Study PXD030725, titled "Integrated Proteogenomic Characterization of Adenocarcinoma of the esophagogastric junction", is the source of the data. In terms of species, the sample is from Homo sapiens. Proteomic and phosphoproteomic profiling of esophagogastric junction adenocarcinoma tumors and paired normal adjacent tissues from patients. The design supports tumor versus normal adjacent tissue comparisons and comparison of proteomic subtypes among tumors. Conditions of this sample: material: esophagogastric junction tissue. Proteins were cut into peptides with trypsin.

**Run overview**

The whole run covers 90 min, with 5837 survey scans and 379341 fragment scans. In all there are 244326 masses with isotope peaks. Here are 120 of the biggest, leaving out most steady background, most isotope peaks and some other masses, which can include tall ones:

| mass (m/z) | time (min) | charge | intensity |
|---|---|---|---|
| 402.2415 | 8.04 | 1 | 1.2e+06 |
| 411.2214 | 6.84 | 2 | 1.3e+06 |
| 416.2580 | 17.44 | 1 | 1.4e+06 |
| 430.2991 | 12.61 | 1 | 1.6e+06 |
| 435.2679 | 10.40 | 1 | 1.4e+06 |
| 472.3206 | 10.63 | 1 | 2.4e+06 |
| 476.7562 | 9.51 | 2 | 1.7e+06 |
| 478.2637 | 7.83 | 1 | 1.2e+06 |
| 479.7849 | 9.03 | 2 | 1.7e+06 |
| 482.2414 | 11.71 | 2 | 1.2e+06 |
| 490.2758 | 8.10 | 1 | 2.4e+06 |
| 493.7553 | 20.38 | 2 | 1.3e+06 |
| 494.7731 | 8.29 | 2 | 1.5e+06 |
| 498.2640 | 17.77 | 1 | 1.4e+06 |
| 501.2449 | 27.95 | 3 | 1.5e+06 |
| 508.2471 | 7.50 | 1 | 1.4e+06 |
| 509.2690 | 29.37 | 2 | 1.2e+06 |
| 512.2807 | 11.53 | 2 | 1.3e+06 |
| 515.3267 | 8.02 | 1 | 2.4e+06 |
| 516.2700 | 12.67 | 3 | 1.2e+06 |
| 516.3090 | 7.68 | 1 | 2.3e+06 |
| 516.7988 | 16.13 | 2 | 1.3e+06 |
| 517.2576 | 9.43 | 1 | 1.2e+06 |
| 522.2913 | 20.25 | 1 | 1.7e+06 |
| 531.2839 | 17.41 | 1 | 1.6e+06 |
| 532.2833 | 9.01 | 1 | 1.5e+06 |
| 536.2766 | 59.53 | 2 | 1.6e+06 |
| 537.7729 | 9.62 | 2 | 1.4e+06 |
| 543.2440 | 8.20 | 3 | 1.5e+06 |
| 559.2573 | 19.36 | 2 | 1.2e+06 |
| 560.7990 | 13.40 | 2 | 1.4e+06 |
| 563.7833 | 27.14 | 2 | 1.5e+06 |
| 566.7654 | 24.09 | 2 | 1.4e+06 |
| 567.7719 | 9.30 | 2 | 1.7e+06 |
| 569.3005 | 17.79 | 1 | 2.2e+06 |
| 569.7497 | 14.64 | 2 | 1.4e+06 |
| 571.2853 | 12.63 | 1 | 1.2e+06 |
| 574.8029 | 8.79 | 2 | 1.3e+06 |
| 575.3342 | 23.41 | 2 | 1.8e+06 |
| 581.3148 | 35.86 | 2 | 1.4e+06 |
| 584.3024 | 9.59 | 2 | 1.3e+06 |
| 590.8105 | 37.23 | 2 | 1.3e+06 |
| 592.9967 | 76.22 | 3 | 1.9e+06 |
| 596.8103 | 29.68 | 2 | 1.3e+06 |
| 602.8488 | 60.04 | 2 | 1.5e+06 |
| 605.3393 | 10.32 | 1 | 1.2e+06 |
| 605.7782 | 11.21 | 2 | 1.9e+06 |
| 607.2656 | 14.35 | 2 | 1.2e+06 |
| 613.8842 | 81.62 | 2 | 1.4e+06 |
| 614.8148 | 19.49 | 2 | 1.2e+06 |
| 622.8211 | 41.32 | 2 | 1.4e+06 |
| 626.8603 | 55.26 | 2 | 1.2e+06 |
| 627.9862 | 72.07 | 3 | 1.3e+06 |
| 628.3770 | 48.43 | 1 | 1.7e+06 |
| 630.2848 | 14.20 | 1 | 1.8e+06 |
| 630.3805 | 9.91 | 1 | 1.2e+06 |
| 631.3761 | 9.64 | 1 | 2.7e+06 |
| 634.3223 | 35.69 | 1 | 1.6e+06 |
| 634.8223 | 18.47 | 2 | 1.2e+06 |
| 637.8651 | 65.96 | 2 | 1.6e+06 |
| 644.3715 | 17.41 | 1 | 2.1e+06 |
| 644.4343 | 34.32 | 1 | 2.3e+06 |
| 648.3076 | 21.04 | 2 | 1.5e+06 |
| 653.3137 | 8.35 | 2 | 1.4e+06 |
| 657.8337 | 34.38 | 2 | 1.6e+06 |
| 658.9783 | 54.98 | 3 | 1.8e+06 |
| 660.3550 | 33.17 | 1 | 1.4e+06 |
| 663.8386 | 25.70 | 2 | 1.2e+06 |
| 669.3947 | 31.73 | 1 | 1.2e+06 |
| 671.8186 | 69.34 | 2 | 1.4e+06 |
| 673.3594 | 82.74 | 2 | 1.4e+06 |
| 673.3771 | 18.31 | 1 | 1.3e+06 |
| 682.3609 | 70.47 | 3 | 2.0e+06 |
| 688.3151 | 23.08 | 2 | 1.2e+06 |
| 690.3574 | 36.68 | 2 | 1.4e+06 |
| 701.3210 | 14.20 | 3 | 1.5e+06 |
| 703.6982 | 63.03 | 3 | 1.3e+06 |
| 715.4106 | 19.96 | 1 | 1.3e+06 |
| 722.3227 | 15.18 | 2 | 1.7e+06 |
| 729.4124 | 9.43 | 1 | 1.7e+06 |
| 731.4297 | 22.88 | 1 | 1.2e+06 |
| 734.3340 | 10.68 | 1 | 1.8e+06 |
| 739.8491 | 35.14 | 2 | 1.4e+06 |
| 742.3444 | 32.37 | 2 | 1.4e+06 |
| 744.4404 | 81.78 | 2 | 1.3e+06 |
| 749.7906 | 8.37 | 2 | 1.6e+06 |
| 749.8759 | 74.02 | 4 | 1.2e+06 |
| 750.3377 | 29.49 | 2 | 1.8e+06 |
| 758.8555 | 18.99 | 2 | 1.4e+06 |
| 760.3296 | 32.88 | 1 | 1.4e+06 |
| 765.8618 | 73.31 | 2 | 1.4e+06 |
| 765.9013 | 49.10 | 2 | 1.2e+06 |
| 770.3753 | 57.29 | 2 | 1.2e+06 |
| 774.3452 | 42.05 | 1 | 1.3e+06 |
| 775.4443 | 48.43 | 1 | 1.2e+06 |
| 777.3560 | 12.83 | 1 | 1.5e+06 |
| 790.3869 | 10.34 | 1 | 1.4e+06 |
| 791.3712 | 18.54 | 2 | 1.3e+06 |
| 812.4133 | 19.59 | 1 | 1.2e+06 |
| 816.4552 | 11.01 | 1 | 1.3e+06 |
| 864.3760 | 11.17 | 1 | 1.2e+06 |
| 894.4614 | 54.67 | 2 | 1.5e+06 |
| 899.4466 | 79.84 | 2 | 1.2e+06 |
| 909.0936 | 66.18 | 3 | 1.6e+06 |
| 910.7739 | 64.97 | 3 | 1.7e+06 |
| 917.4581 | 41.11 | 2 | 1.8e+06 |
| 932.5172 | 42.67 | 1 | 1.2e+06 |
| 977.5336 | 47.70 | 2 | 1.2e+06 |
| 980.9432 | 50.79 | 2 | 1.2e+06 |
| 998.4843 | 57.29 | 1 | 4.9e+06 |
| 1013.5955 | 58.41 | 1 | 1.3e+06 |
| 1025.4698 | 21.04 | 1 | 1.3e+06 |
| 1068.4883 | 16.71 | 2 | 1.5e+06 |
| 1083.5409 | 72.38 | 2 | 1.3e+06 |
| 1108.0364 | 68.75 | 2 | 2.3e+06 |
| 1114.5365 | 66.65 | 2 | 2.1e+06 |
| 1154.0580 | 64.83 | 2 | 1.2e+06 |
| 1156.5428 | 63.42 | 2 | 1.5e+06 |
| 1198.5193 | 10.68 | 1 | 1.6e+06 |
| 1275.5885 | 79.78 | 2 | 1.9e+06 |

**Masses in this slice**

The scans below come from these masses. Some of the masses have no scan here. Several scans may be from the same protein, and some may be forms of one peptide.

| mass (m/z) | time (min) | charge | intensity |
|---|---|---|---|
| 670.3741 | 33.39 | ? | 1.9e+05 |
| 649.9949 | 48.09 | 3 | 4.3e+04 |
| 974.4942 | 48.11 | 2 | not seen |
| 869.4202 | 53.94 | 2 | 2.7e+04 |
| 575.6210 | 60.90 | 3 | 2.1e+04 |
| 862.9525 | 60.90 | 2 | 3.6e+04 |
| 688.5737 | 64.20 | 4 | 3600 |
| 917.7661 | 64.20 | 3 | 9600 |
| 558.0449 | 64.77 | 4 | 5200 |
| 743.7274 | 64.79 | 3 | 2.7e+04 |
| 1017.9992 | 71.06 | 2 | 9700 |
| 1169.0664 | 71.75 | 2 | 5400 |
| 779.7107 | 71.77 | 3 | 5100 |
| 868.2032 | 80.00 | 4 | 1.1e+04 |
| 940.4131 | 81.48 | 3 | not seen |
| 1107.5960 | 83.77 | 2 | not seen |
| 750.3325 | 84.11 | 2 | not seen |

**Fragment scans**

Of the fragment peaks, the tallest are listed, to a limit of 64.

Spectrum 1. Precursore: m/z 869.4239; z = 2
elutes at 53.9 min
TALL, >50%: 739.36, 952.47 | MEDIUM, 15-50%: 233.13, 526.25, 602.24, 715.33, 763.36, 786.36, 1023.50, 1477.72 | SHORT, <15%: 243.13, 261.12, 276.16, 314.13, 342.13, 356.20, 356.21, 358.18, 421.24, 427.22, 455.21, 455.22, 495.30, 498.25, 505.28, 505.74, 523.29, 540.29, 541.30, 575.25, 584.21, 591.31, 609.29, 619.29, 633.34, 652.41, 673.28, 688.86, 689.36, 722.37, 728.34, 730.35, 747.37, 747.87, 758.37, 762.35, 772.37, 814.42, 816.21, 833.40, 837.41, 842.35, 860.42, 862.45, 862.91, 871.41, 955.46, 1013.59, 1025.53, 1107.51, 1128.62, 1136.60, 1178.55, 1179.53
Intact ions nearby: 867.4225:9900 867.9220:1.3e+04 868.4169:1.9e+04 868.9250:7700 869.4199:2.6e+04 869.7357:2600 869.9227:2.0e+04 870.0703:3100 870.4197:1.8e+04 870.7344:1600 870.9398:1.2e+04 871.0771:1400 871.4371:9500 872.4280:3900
Possible identities:
1. M(ox)IPDELAPTYSLDTR: 0.99
Identified fragments:
y2 276.16
y5 591.31
y8 952.47
y9 1023.50
y10 1136.60
y13 1477.72
y13²⁺ 739.36
b2 261.12
b3 358.18
b5 602.24
b6 715.33
b7 786.36
y7-H2O 837.41
y13-H2O²⁺ 730.35
b7-CH4SO 722.37
a2 233.13
a7 758.37
precursor-H2O²⁺ 860.42
internal EL 243.13
internal PDE 342.13
internal IPDE 455.21
internal PDELA 526.25

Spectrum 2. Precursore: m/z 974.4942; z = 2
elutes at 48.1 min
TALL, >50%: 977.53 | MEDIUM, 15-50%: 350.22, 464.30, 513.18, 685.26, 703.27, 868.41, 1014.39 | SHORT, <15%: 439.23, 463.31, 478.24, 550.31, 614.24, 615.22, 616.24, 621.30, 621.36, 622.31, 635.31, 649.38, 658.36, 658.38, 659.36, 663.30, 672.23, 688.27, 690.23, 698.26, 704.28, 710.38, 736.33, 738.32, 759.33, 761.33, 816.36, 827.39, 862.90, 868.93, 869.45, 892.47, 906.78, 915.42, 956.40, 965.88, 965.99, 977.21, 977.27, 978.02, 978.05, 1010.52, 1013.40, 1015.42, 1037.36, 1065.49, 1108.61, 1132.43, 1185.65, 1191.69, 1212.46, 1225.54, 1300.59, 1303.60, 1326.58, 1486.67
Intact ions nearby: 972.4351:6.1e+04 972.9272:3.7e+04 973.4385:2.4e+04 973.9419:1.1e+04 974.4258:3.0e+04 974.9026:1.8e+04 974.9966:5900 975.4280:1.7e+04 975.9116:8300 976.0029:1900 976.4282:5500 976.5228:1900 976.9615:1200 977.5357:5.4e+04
Possible identities:
1. LVHLWSSDSHQPLWSR: 0.90
Identified fragments:
y5 658.36
y8 1010.52
y14²⁺ 868.41
b3 350.22
b4 463.31
b5 649.38
precursor-NH3²⁺ 965.99

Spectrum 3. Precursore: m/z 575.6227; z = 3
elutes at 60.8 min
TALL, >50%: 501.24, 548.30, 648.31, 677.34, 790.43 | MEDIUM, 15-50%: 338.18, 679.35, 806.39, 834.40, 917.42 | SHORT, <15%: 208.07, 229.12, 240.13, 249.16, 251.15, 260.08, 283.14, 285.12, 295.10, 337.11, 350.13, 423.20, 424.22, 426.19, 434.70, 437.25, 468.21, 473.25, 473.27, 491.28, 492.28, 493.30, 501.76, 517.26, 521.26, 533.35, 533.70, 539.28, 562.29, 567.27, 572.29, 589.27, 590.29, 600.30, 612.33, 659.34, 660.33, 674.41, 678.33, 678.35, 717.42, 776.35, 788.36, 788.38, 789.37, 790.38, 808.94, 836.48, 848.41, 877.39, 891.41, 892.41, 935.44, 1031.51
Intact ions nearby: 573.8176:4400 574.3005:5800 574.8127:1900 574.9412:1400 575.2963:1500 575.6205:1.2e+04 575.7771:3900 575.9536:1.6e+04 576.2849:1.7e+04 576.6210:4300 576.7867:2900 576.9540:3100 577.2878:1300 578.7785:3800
Possible identities:
1. SHIYFWTLEGGSLSK: 0.99
Identified fragments:
y5 491.28
y6 548.30
y7 677.34
y8 790.43
y10²⁺ 539.28
b3 338.18
b4 501.24
b5 648.31
b6 834.40
b7 935.44
y5-H2O 473.27
y7-H2O 659.34
y7-NH3 660.33
b7-H2O 917.42
internal HI 251.15
internal IYF 424.22

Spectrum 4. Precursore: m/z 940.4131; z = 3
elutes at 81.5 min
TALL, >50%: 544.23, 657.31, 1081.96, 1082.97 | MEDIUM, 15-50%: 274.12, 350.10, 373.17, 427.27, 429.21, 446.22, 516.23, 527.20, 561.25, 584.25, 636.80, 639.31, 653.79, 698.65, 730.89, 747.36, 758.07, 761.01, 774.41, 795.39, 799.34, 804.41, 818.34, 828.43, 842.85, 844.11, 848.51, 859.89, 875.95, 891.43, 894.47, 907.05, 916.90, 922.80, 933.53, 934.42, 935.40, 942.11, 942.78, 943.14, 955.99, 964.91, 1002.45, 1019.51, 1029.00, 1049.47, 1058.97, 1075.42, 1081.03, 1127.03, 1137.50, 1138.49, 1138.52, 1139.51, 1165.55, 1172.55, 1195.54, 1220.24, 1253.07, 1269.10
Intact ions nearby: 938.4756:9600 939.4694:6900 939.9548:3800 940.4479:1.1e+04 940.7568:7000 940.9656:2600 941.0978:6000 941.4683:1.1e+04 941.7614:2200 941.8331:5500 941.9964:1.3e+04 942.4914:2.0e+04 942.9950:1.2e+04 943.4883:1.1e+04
Possible identities:
1. SN(deam)GGNLLC(cam)AVDESNDHMLSVWDWAK: 0.75
Identified fragments:
y6 804.41
y7 891.43
y7²⁺ 446.22
y15²⁺ 916.90
y18²⁺ 1081.96
y19²⁺ 1138.52
b6 544.23
b7 657.31
b16²⁺ 842.85
b18²⁺ 964.91
b6-NH3 527.20
b7-H2O 639.31
b8-H2O 799.34
b20-NH3²⁺ 1049.47
precursor-H2O³⁺ 934.42

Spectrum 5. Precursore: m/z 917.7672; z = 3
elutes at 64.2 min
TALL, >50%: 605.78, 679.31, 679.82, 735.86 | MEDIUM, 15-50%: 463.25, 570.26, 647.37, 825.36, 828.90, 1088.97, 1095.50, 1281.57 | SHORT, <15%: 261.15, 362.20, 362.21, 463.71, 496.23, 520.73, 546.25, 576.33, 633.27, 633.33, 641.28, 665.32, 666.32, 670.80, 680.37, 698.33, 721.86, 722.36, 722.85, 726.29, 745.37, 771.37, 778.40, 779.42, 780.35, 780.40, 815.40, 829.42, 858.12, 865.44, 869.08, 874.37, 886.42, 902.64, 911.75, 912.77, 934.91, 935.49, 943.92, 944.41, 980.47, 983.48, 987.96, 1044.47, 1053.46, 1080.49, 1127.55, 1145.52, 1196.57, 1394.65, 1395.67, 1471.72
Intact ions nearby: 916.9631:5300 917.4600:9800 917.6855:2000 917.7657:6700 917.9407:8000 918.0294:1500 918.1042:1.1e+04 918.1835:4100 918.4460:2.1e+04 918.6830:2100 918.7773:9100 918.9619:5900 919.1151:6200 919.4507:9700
Possible identities:
1. YGGHSSHVTNVAFLWDDSMALTTGGK: 0.99
Identified fragments:
y5 463.25
y6 576.33
y7 647.37
y8 778.40
y9 865.44
y10 980.47
y11 1095.50
y12 1281.57
y12²⁺ 641.28
y13 1394.65
y14²⁺ 771.37
b7 726.29
b8 825.36
b9²⁺ 463.71
b10²⁺ 520.73
b11²⁺ 570.26
b12²⁺ 605.78
b13²⁺ 679.31
b14²⁺ 735.86
b15²⁺ 828.90
b16²⁺ 886.42
b17²⁺ 943.92
b13-NH3²⁺ 670.80
b17-H2O²⁺ 934.91
precursor-H2O³⁺ 911.75
b13²⁺ iso1 679.82

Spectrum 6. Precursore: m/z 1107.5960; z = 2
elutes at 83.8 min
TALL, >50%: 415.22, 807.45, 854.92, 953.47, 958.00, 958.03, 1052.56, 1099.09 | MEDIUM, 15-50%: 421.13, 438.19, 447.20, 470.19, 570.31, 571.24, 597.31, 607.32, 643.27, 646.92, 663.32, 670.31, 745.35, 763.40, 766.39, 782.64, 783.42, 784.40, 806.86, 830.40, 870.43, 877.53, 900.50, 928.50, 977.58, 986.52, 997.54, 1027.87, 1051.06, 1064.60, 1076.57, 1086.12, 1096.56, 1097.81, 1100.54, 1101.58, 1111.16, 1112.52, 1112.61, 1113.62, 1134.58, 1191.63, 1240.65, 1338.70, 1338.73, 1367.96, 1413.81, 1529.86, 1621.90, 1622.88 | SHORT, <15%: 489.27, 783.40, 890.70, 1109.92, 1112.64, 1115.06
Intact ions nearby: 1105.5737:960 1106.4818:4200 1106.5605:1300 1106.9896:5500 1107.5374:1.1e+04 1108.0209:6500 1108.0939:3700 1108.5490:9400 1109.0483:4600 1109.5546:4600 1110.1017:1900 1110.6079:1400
Possible identities:
1. IWDSVSLSTLHVLGLGVFDR: 0.90
Identified fragments:
y7 763.40
y10 1112.61
y13 1413.81
y15²⁺ 807.45
y17²⁺ 900.50
y18²⁺ 958.03
y19²⁺ 1051.06
b12 1338.70
b15 1621.90
b6-H2O 670.31
b7-H2O 783.40
b8-H2O 870.43
precursor-NH3²⁺ 1099.09

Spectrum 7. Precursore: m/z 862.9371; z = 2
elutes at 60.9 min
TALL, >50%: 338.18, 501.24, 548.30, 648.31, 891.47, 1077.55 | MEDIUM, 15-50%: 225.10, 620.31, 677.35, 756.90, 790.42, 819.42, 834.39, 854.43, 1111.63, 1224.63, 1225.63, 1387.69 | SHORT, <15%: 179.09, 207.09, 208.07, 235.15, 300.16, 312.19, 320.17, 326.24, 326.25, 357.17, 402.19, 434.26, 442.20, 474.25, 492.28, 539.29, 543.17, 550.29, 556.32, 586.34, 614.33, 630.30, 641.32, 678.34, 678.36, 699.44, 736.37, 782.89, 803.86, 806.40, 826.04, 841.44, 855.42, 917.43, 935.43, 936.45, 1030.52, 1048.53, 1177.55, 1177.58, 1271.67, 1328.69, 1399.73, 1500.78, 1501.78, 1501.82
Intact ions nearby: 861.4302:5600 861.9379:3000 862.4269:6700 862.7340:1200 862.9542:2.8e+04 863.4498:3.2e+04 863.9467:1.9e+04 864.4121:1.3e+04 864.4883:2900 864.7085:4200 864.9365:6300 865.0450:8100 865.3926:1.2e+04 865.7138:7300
The same neutral mass as scan 3, in a different charge state and at about the same time. Recurring here: scan 3's b4, b5, b6, b7, y6, y7, y8 and y10²⁺.
Possible identities:
1. SHIYFWTLEGGSLSK: 0.99
Identified fragments:
y4 434.26
y6 548.30
y7 677.35
y8 790.42
y9 891.47
y10 1077.55
y10²⁺ 539.29
y11 1224.63
y12 1387.69
y13 1500.78
y14²⁺ 819.42
b2 225.10
b3 338.18
b4 501.24
b5 648.31
b6 834.39
b7 935.43
b8 1048.53
b9 1177.58
y5-NH3 474.25
b2-H2O 207.09
b3-H2O 320.17
b5-H2O 630.30
b7-H2O 917.43
b8-H2O 1030.52
a5 620.31
a6 806.40
precursor-NH3²⁺ 854.43
internal LEGG 357.17
y11 iso1 1225.63
y13 iso1 1501.78
Probably mixed in: IVLAGC(cam)PEVSGPTLLAK [z=2] - b6 614.33, y7 699.44, y11 1111.63, y12 1271.67, y13 1328.69, y14 1399.73

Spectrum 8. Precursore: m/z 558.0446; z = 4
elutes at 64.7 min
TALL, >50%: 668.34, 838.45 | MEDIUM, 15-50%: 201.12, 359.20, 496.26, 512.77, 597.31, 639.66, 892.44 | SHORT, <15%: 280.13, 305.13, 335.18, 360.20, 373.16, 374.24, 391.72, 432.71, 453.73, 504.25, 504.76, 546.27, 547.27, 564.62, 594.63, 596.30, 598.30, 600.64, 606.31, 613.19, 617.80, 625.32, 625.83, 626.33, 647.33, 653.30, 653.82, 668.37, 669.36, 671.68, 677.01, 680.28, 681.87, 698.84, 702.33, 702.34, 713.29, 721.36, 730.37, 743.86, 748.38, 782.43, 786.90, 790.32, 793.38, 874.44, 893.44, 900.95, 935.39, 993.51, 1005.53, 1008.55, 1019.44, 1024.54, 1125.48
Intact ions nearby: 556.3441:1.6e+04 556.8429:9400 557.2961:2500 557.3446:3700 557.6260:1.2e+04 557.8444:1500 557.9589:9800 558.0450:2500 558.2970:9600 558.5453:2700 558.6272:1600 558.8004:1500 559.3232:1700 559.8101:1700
Possible identities:
1. SLLVQGHVEELWGLATHPSR: 0.90
Identified fragments:
y3 359.20
y4 496.26
y5 597.31
y6 668.34
y8 838.45
y9 1024.54
y9²⁺ 512.77
y16³⁺ 606.31
y18³⁺ 677.01
b2 201.12
y11-NH3²⁺ 625.32
y11-NH3²⁺ iso1 625.83

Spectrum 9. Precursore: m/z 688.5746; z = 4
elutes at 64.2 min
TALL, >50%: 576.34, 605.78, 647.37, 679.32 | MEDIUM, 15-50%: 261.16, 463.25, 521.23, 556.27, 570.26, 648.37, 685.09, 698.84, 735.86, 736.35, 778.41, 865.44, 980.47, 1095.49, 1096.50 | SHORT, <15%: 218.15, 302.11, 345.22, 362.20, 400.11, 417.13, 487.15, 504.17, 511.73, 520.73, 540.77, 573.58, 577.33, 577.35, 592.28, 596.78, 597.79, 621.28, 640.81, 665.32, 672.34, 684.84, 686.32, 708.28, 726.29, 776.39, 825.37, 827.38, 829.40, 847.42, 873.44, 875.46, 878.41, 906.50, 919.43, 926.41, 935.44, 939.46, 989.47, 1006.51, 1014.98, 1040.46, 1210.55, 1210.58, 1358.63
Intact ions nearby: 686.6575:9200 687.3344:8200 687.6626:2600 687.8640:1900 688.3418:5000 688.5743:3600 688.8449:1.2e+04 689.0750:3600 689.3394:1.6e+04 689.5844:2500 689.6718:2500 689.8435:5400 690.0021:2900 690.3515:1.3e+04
Same neutral mass as scan 5, at another charge and at about the same time. Shared peaks include scan 5's b14²⁺, y5, y6, y7, y8, y9, y10 and y11.
Possible identities:
1. YGGHSSHVTNVAFLWDDSMALTTGGK: 0.99
Identified fragments:
y3 261.16
y4 362.20
y5 463.25
y6 576.34
y7 647.37
y8 778.41
y9 865.44
y10 980.47
y11 1095.49
b7 726.29
b8 825.37
b9 926.41
b10 1040.46
b10²⁺ 520.73
b11²⁺ 570.26
b12 1210.55
b12²⁺ 605.78
b13²⁺ 679.32
b14²⁺ 735.86
y9-H2O 847.42
b7-H2O 708.28
b10-H2O²⁺ 511.73
b12-H2O²⁺ 596.78
internal WDDS 504.17
y11 iso1 1096.50

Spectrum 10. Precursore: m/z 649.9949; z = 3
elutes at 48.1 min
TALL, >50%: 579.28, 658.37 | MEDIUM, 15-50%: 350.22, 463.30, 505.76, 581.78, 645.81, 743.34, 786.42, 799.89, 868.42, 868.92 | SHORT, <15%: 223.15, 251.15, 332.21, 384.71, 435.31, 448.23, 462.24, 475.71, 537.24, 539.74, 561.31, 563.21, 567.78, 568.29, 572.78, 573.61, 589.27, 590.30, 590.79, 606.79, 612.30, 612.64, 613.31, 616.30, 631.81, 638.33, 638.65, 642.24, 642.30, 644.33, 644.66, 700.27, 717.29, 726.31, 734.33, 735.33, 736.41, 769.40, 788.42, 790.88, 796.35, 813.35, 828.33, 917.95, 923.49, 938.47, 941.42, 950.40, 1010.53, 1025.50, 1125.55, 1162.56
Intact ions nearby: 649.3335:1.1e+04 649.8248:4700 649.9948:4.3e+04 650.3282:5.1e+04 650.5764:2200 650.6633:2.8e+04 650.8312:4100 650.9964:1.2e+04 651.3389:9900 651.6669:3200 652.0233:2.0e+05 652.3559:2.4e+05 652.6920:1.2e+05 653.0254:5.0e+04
Same neutral mass as scan 2, at another charge and at about the same time. The peaks in common include scan 2's b3, b4, y5, y8 and y14²⁺.
Possible identities:
1. LVHLWSSDSHQPLWSR: 0.99
Identified fragments:
y3 448.23
y4 561.31
y5 658.37
y6 786.42
y7 923.49
y7²⁺ 462.24
y8 1010.53
y8²⁺ 505.76
y9 1125.55
y10²⁺ 606.79
y12²⁺ 743.34
y13²⁺ 799.89
y14²⁺ 868.42
y14³⁺ 579.28
y15²⁺ 917.95
y15³⁺ 612.30
b3 350.22
b4 463.30
b6 736.41
b8 938.47
b9 1025.50
b10 1162.56
b10²⁺ 581.78
b11²⁺ 645.81
y6-NH3 769.40
y6-H2O²⁺ 384.71
y12-H2O²⁺ 734.33
y13-H2O²⁺ 790.88
b3-H2O 332.21
b4-H2O²⁺ 223.15
b10-H2O²⁺ 572.78
a4 435.31
precursor-NH3³⁺ 644.33
y15³⁺ iso1 612.64
precursor-NH3³⁺ iso1 644.66
y14²⁺ iso1 868.92

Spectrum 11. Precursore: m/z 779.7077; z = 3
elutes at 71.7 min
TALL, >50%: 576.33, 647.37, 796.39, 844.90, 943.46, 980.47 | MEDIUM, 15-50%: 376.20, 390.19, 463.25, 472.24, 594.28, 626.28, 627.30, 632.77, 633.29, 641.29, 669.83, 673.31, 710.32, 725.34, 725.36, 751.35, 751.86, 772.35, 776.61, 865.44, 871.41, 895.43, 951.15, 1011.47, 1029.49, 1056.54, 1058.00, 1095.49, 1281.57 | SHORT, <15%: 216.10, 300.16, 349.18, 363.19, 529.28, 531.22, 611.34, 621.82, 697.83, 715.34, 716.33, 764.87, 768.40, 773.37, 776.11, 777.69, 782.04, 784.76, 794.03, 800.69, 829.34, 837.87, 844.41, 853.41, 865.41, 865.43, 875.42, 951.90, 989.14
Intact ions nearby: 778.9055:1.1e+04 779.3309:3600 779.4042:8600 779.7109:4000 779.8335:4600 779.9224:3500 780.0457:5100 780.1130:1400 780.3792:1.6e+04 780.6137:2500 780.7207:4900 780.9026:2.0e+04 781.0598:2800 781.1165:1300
Against scan 9, the neutral mass is about 414.17 Da lighter. Recurring here: that scan's y5, y6, y7, y9, y10 and y11. Moved by the same mass, divided by the ion's charge: scan 9's b10 to 626.28 (b6 here), b11²⁺ to 363.19 (b7²⁺ here), b12 to 796.39 (b8 here), b13²⁺ to 472.24 (b9²⁺ here).
Possible identities:
1. SSHVTNVAFLWDDSMALTTGGK: 0.99
Identified fragments:
y5 463.25
y6 576.33
y7 647.37
y9 865.44
y10 980.47
y11 1095.49
y12 1281.57
y12²⁺ 641.29
y13²⁺ 697.83
b6 626.28
b7 725.36
b7²⁺ 363.19
b8 796.39
b9 943.46
b9²⁺ 472.24
b10 1056.54
b11²⁺ 621.82
y12-NH3²⁺ 632.77
b8-NH3²⁺ 390.19
internal TN 216.10

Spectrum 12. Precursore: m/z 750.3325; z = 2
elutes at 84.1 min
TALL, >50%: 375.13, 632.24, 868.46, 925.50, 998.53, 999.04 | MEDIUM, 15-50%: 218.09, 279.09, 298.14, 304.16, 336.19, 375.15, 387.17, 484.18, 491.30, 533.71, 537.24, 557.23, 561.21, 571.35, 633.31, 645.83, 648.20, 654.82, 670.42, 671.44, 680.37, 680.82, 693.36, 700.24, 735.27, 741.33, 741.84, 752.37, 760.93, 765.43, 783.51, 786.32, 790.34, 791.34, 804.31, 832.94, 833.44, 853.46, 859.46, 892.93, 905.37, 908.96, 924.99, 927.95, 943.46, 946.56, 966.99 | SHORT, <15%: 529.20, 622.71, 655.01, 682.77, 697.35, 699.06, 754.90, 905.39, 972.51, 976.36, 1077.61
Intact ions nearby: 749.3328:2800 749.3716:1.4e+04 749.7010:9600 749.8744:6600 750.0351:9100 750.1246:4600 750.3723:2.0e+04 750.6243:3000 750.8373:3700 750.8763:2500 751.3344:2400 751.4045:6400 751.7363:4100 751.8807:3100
Possible identities:
1. NMEWATATC(cam)VLGF: 0.70
Identified fragments:
y3 336.19
b3 375.13
b4 561.21
b5 632.24
b8 905.39
b7-H2O 786.32
precursor-H2O²⁺ 741.33
precursor-H2O²⁺ iso1 741.84

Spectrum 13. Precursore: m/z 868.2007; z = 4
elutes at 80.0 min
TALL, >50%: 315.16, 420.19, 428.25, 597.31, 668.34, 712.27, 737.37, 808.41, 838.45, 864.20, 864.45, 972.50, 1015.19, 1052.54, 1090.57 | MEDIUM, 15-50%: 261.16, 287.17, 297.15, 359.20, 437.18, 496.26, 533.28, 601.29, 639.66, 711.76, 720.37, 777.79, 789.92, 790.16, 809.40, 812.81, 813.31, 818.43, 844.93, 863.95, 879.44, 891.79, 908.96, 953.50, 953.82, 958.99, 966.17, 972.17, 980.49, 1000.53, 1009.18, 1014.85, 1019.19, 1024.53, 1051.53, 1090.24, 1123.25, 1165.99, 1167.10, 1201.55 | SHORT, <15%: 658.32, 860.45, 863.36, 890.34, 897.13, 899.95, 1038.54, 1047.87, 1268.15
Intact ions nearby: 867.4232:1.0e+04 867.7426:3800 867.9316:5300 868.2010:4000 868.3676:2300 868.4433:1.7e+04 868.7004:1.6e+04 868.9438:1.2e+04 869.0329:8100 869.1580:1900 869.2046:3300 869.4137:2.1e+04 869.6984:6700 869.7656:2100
Compared with scan 8, the neutral mass is about 1240.62 Da heavier. Shared peaks include that scan's y3, y4, y5, y6, y8 and y9.
Possible identities:
1. NSILQGSVHTGFSLLVQGHVEELWGLATHPSR: 0.90
Identified fragments:
y3 359.20
y4 496.26
y5 597.31
y6 668.34
y8 838.45
y9 1024.53
y15²⁺ 844.93
y16²⁺ 908.96
y27³⁺ 972.17
y28³⁺ 1014.85
y29³⁺ 1052.54
y30³⁺ 1090.24
b3 315.16
b4 428.25
b22²⁺ 1167.10
b25³⁺ 897.13
y16-H2O²⁺ 899.95
b3-H2O 297.15
b16-H2O²⁺ 818.43
a3 287.17
precursor-NH3⁴⁺ 863.95
precursor-NH3⁴⁺ iso1 864.20
precursor-NH3⁴⁺ iso2 864.45
y27³⁺ iso1 972.50
y28³⁺ iso1 1015.19

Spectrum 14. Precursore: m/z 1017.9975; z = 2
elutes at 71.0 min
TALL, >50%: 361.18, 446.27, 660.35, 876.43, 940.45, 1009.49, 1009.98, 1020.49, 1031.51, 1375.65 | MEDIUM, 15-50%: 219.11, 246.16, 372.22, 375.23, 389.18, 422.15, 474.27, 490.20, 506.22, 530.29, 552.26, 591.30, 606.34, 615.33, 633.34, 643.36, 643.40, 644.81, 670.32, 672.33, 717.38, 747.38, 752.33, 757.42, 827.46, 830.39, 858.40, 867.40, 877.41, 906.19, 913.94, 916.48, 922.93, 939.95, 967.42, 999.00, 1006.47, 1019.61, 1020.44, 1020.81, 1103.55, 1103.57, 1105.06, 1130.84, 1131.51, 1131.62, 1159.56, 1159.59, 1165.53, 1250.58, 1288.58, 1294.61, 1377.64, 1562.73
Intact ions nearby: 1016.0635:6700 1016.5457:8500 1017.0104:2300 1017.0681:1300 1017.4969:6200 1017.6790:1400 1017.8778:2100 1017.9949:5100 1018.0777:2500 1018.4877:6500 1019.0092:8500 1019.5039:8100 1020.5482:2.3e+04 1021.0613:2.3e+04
Possible identities:
1. GVFGIWSEGADGTDINAVAR: 0.99
Identified fragments:
y2 246.16
y6 643.40
y9 916.48
y10 1031.51
y12 1159.56
y13²⁺ 644.81
y14 1375.65
y18²⁺ 939.95
b4 361.18
b5 474.27
b6 660.35
b7 747.38
b8 876.43
b8-H2O 858.40
precursor-NH3²⁺ 1009.49
y18²⁺ iso1 940.45

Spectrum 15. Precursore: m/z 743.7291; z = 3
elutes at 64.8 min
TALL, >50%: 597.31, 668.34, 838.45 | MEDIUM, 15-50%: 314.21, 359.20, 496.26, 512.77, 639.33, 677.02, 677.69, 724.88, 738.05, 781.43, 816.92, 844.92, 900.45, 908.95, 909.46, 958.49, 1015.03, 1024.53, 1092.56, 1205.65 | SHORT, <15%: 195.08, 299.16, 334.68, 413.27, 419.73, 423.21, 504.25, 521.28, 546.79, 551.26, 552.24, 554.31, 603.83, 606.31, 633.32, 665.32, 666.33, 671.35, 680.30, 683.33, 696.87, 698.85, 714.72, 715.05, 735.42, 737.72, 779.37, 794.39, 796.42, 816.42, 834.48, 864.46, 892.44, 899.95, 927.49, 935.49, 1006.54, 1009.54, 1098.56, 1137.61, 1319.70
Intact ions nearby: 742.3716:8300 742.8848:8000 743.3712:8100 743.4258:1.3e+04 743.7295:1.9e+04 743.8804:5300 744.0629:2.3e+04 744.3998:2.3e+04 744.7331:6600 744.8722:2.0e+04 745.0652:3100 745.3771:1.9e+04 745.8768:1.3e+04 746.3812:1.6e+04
Same neutral mass as scan 8, in a different charge state and at about the same time. Recurring here: that scan's y3, y4, y5, y6, y8, y9, y9²⁺ and y18³⁺.
Possible identities:
1. SLLVQGHVEELWGLATHPSR: 0.99
Identified fragments:
y3 359.20
y4 496.26
y5 597.31
y5²⁺ 299.16
y6 668.34
y6²⁺ 334.68
y7 781.43
y8 838.45
y8²⁺ 419.73
y9 1024.53
y9²⁺ 512.77
y10 1137.61
y14²⁺ 816.42
y15²⁺ 844.92
y16²⁺ 908.95
y17²⁺ 958.49
y17³⁺ 639.33
y18²⁺ 1015.03
y18³⁺ 677.02
y19³⁺ 714.72
b3 314.21
b4 413.27
b7 735.42
b8 834.48
b10 1092.56
b10²⁺ 546.79
b11 1205.65
b13²⁺ 724.88
y9-NH3²⁺ 504.25
y16-H2O²⁺ 899.95
y16-NH3²⁺ 900.45
b17-NH3²⁺ 927.49
precursor-H2O³⁺ 737.72
precursor-NH3³⁺ 738.05
internal GH 195.08
y19³⁺ iso1 715.05
y14²⁺ iso1 816.92
y16²⁺ iso1 909.46

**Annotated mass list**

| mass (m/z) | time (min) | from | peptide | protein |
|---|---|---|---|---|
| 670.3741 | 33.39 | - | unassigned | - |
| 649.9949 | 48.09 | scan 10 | LVHLWSSDSHQPLWSR | EML2 |
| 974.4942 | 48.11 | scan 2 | LVHLWSSDSHQPLWSR | EML2 |
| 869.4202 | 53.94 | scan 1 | M(ox)IPDELAPTYSLDTR | EML2 |
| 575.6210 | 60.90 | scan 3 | SHIYFWTLEGGSLSK | EML2 |
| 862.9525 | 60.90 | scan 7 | SHIYFWTLEGGSLSK | EML2 |
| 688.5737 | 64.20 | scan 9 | YGGHSSHVTNVAFLWDDSMALTTGGK | EML2 |
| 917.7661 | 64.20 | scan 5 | YGGHSSHVTNVAFLWDDSMALTTGGK | EML2 |
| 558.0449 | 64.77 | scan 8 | SLLVQGHVEELWGLATHPSR | EML2 |
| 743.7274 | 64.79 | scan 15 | SLLVQGHVEELWGLATHPSR | EML2 |
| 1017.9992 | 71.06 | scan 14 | GVFGIWSEGADGTDINAVAR | EML2 |
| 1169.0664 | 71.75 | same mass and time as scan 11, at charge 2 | SSHVTNVAFLWDDSMALTTGGK | EML2 |
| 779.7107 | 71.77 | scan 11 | SSHVTNVAFLWDDSMALTTGGK | EML2 |
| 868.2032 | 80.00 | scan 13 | NSILQGSVHTGFSLLVQGHVEELWGLATHPSR | EML2 |
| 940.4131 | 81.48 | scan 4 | SN(deam)GGNLLC(cam)AVDESNDHMLSVWDWAK (uncertain) | EML2, if the peptide is right |
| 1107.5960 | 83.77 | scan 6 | IWDSVSLSTLHVLGLGVFDR | EML2 |
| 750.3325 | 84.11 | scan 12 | NMEWATATC(cam)VLGF (uncertain) | EML2, if the peptide is right |

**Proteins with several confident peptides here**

- Scans 1, 2, 3, 5, 6, 7, 8, 9, 10, 11, 13, 14 and 15: 9 peptides of Echinoderm microtubule-associated protein-like 2 (EML2, O95834). These scans cover residues 33-47, 141-160, 227-241, 358-389, 400-415, 562-581 and 614-639 of its 649 residues. Scans 4 and 12 may belong here too.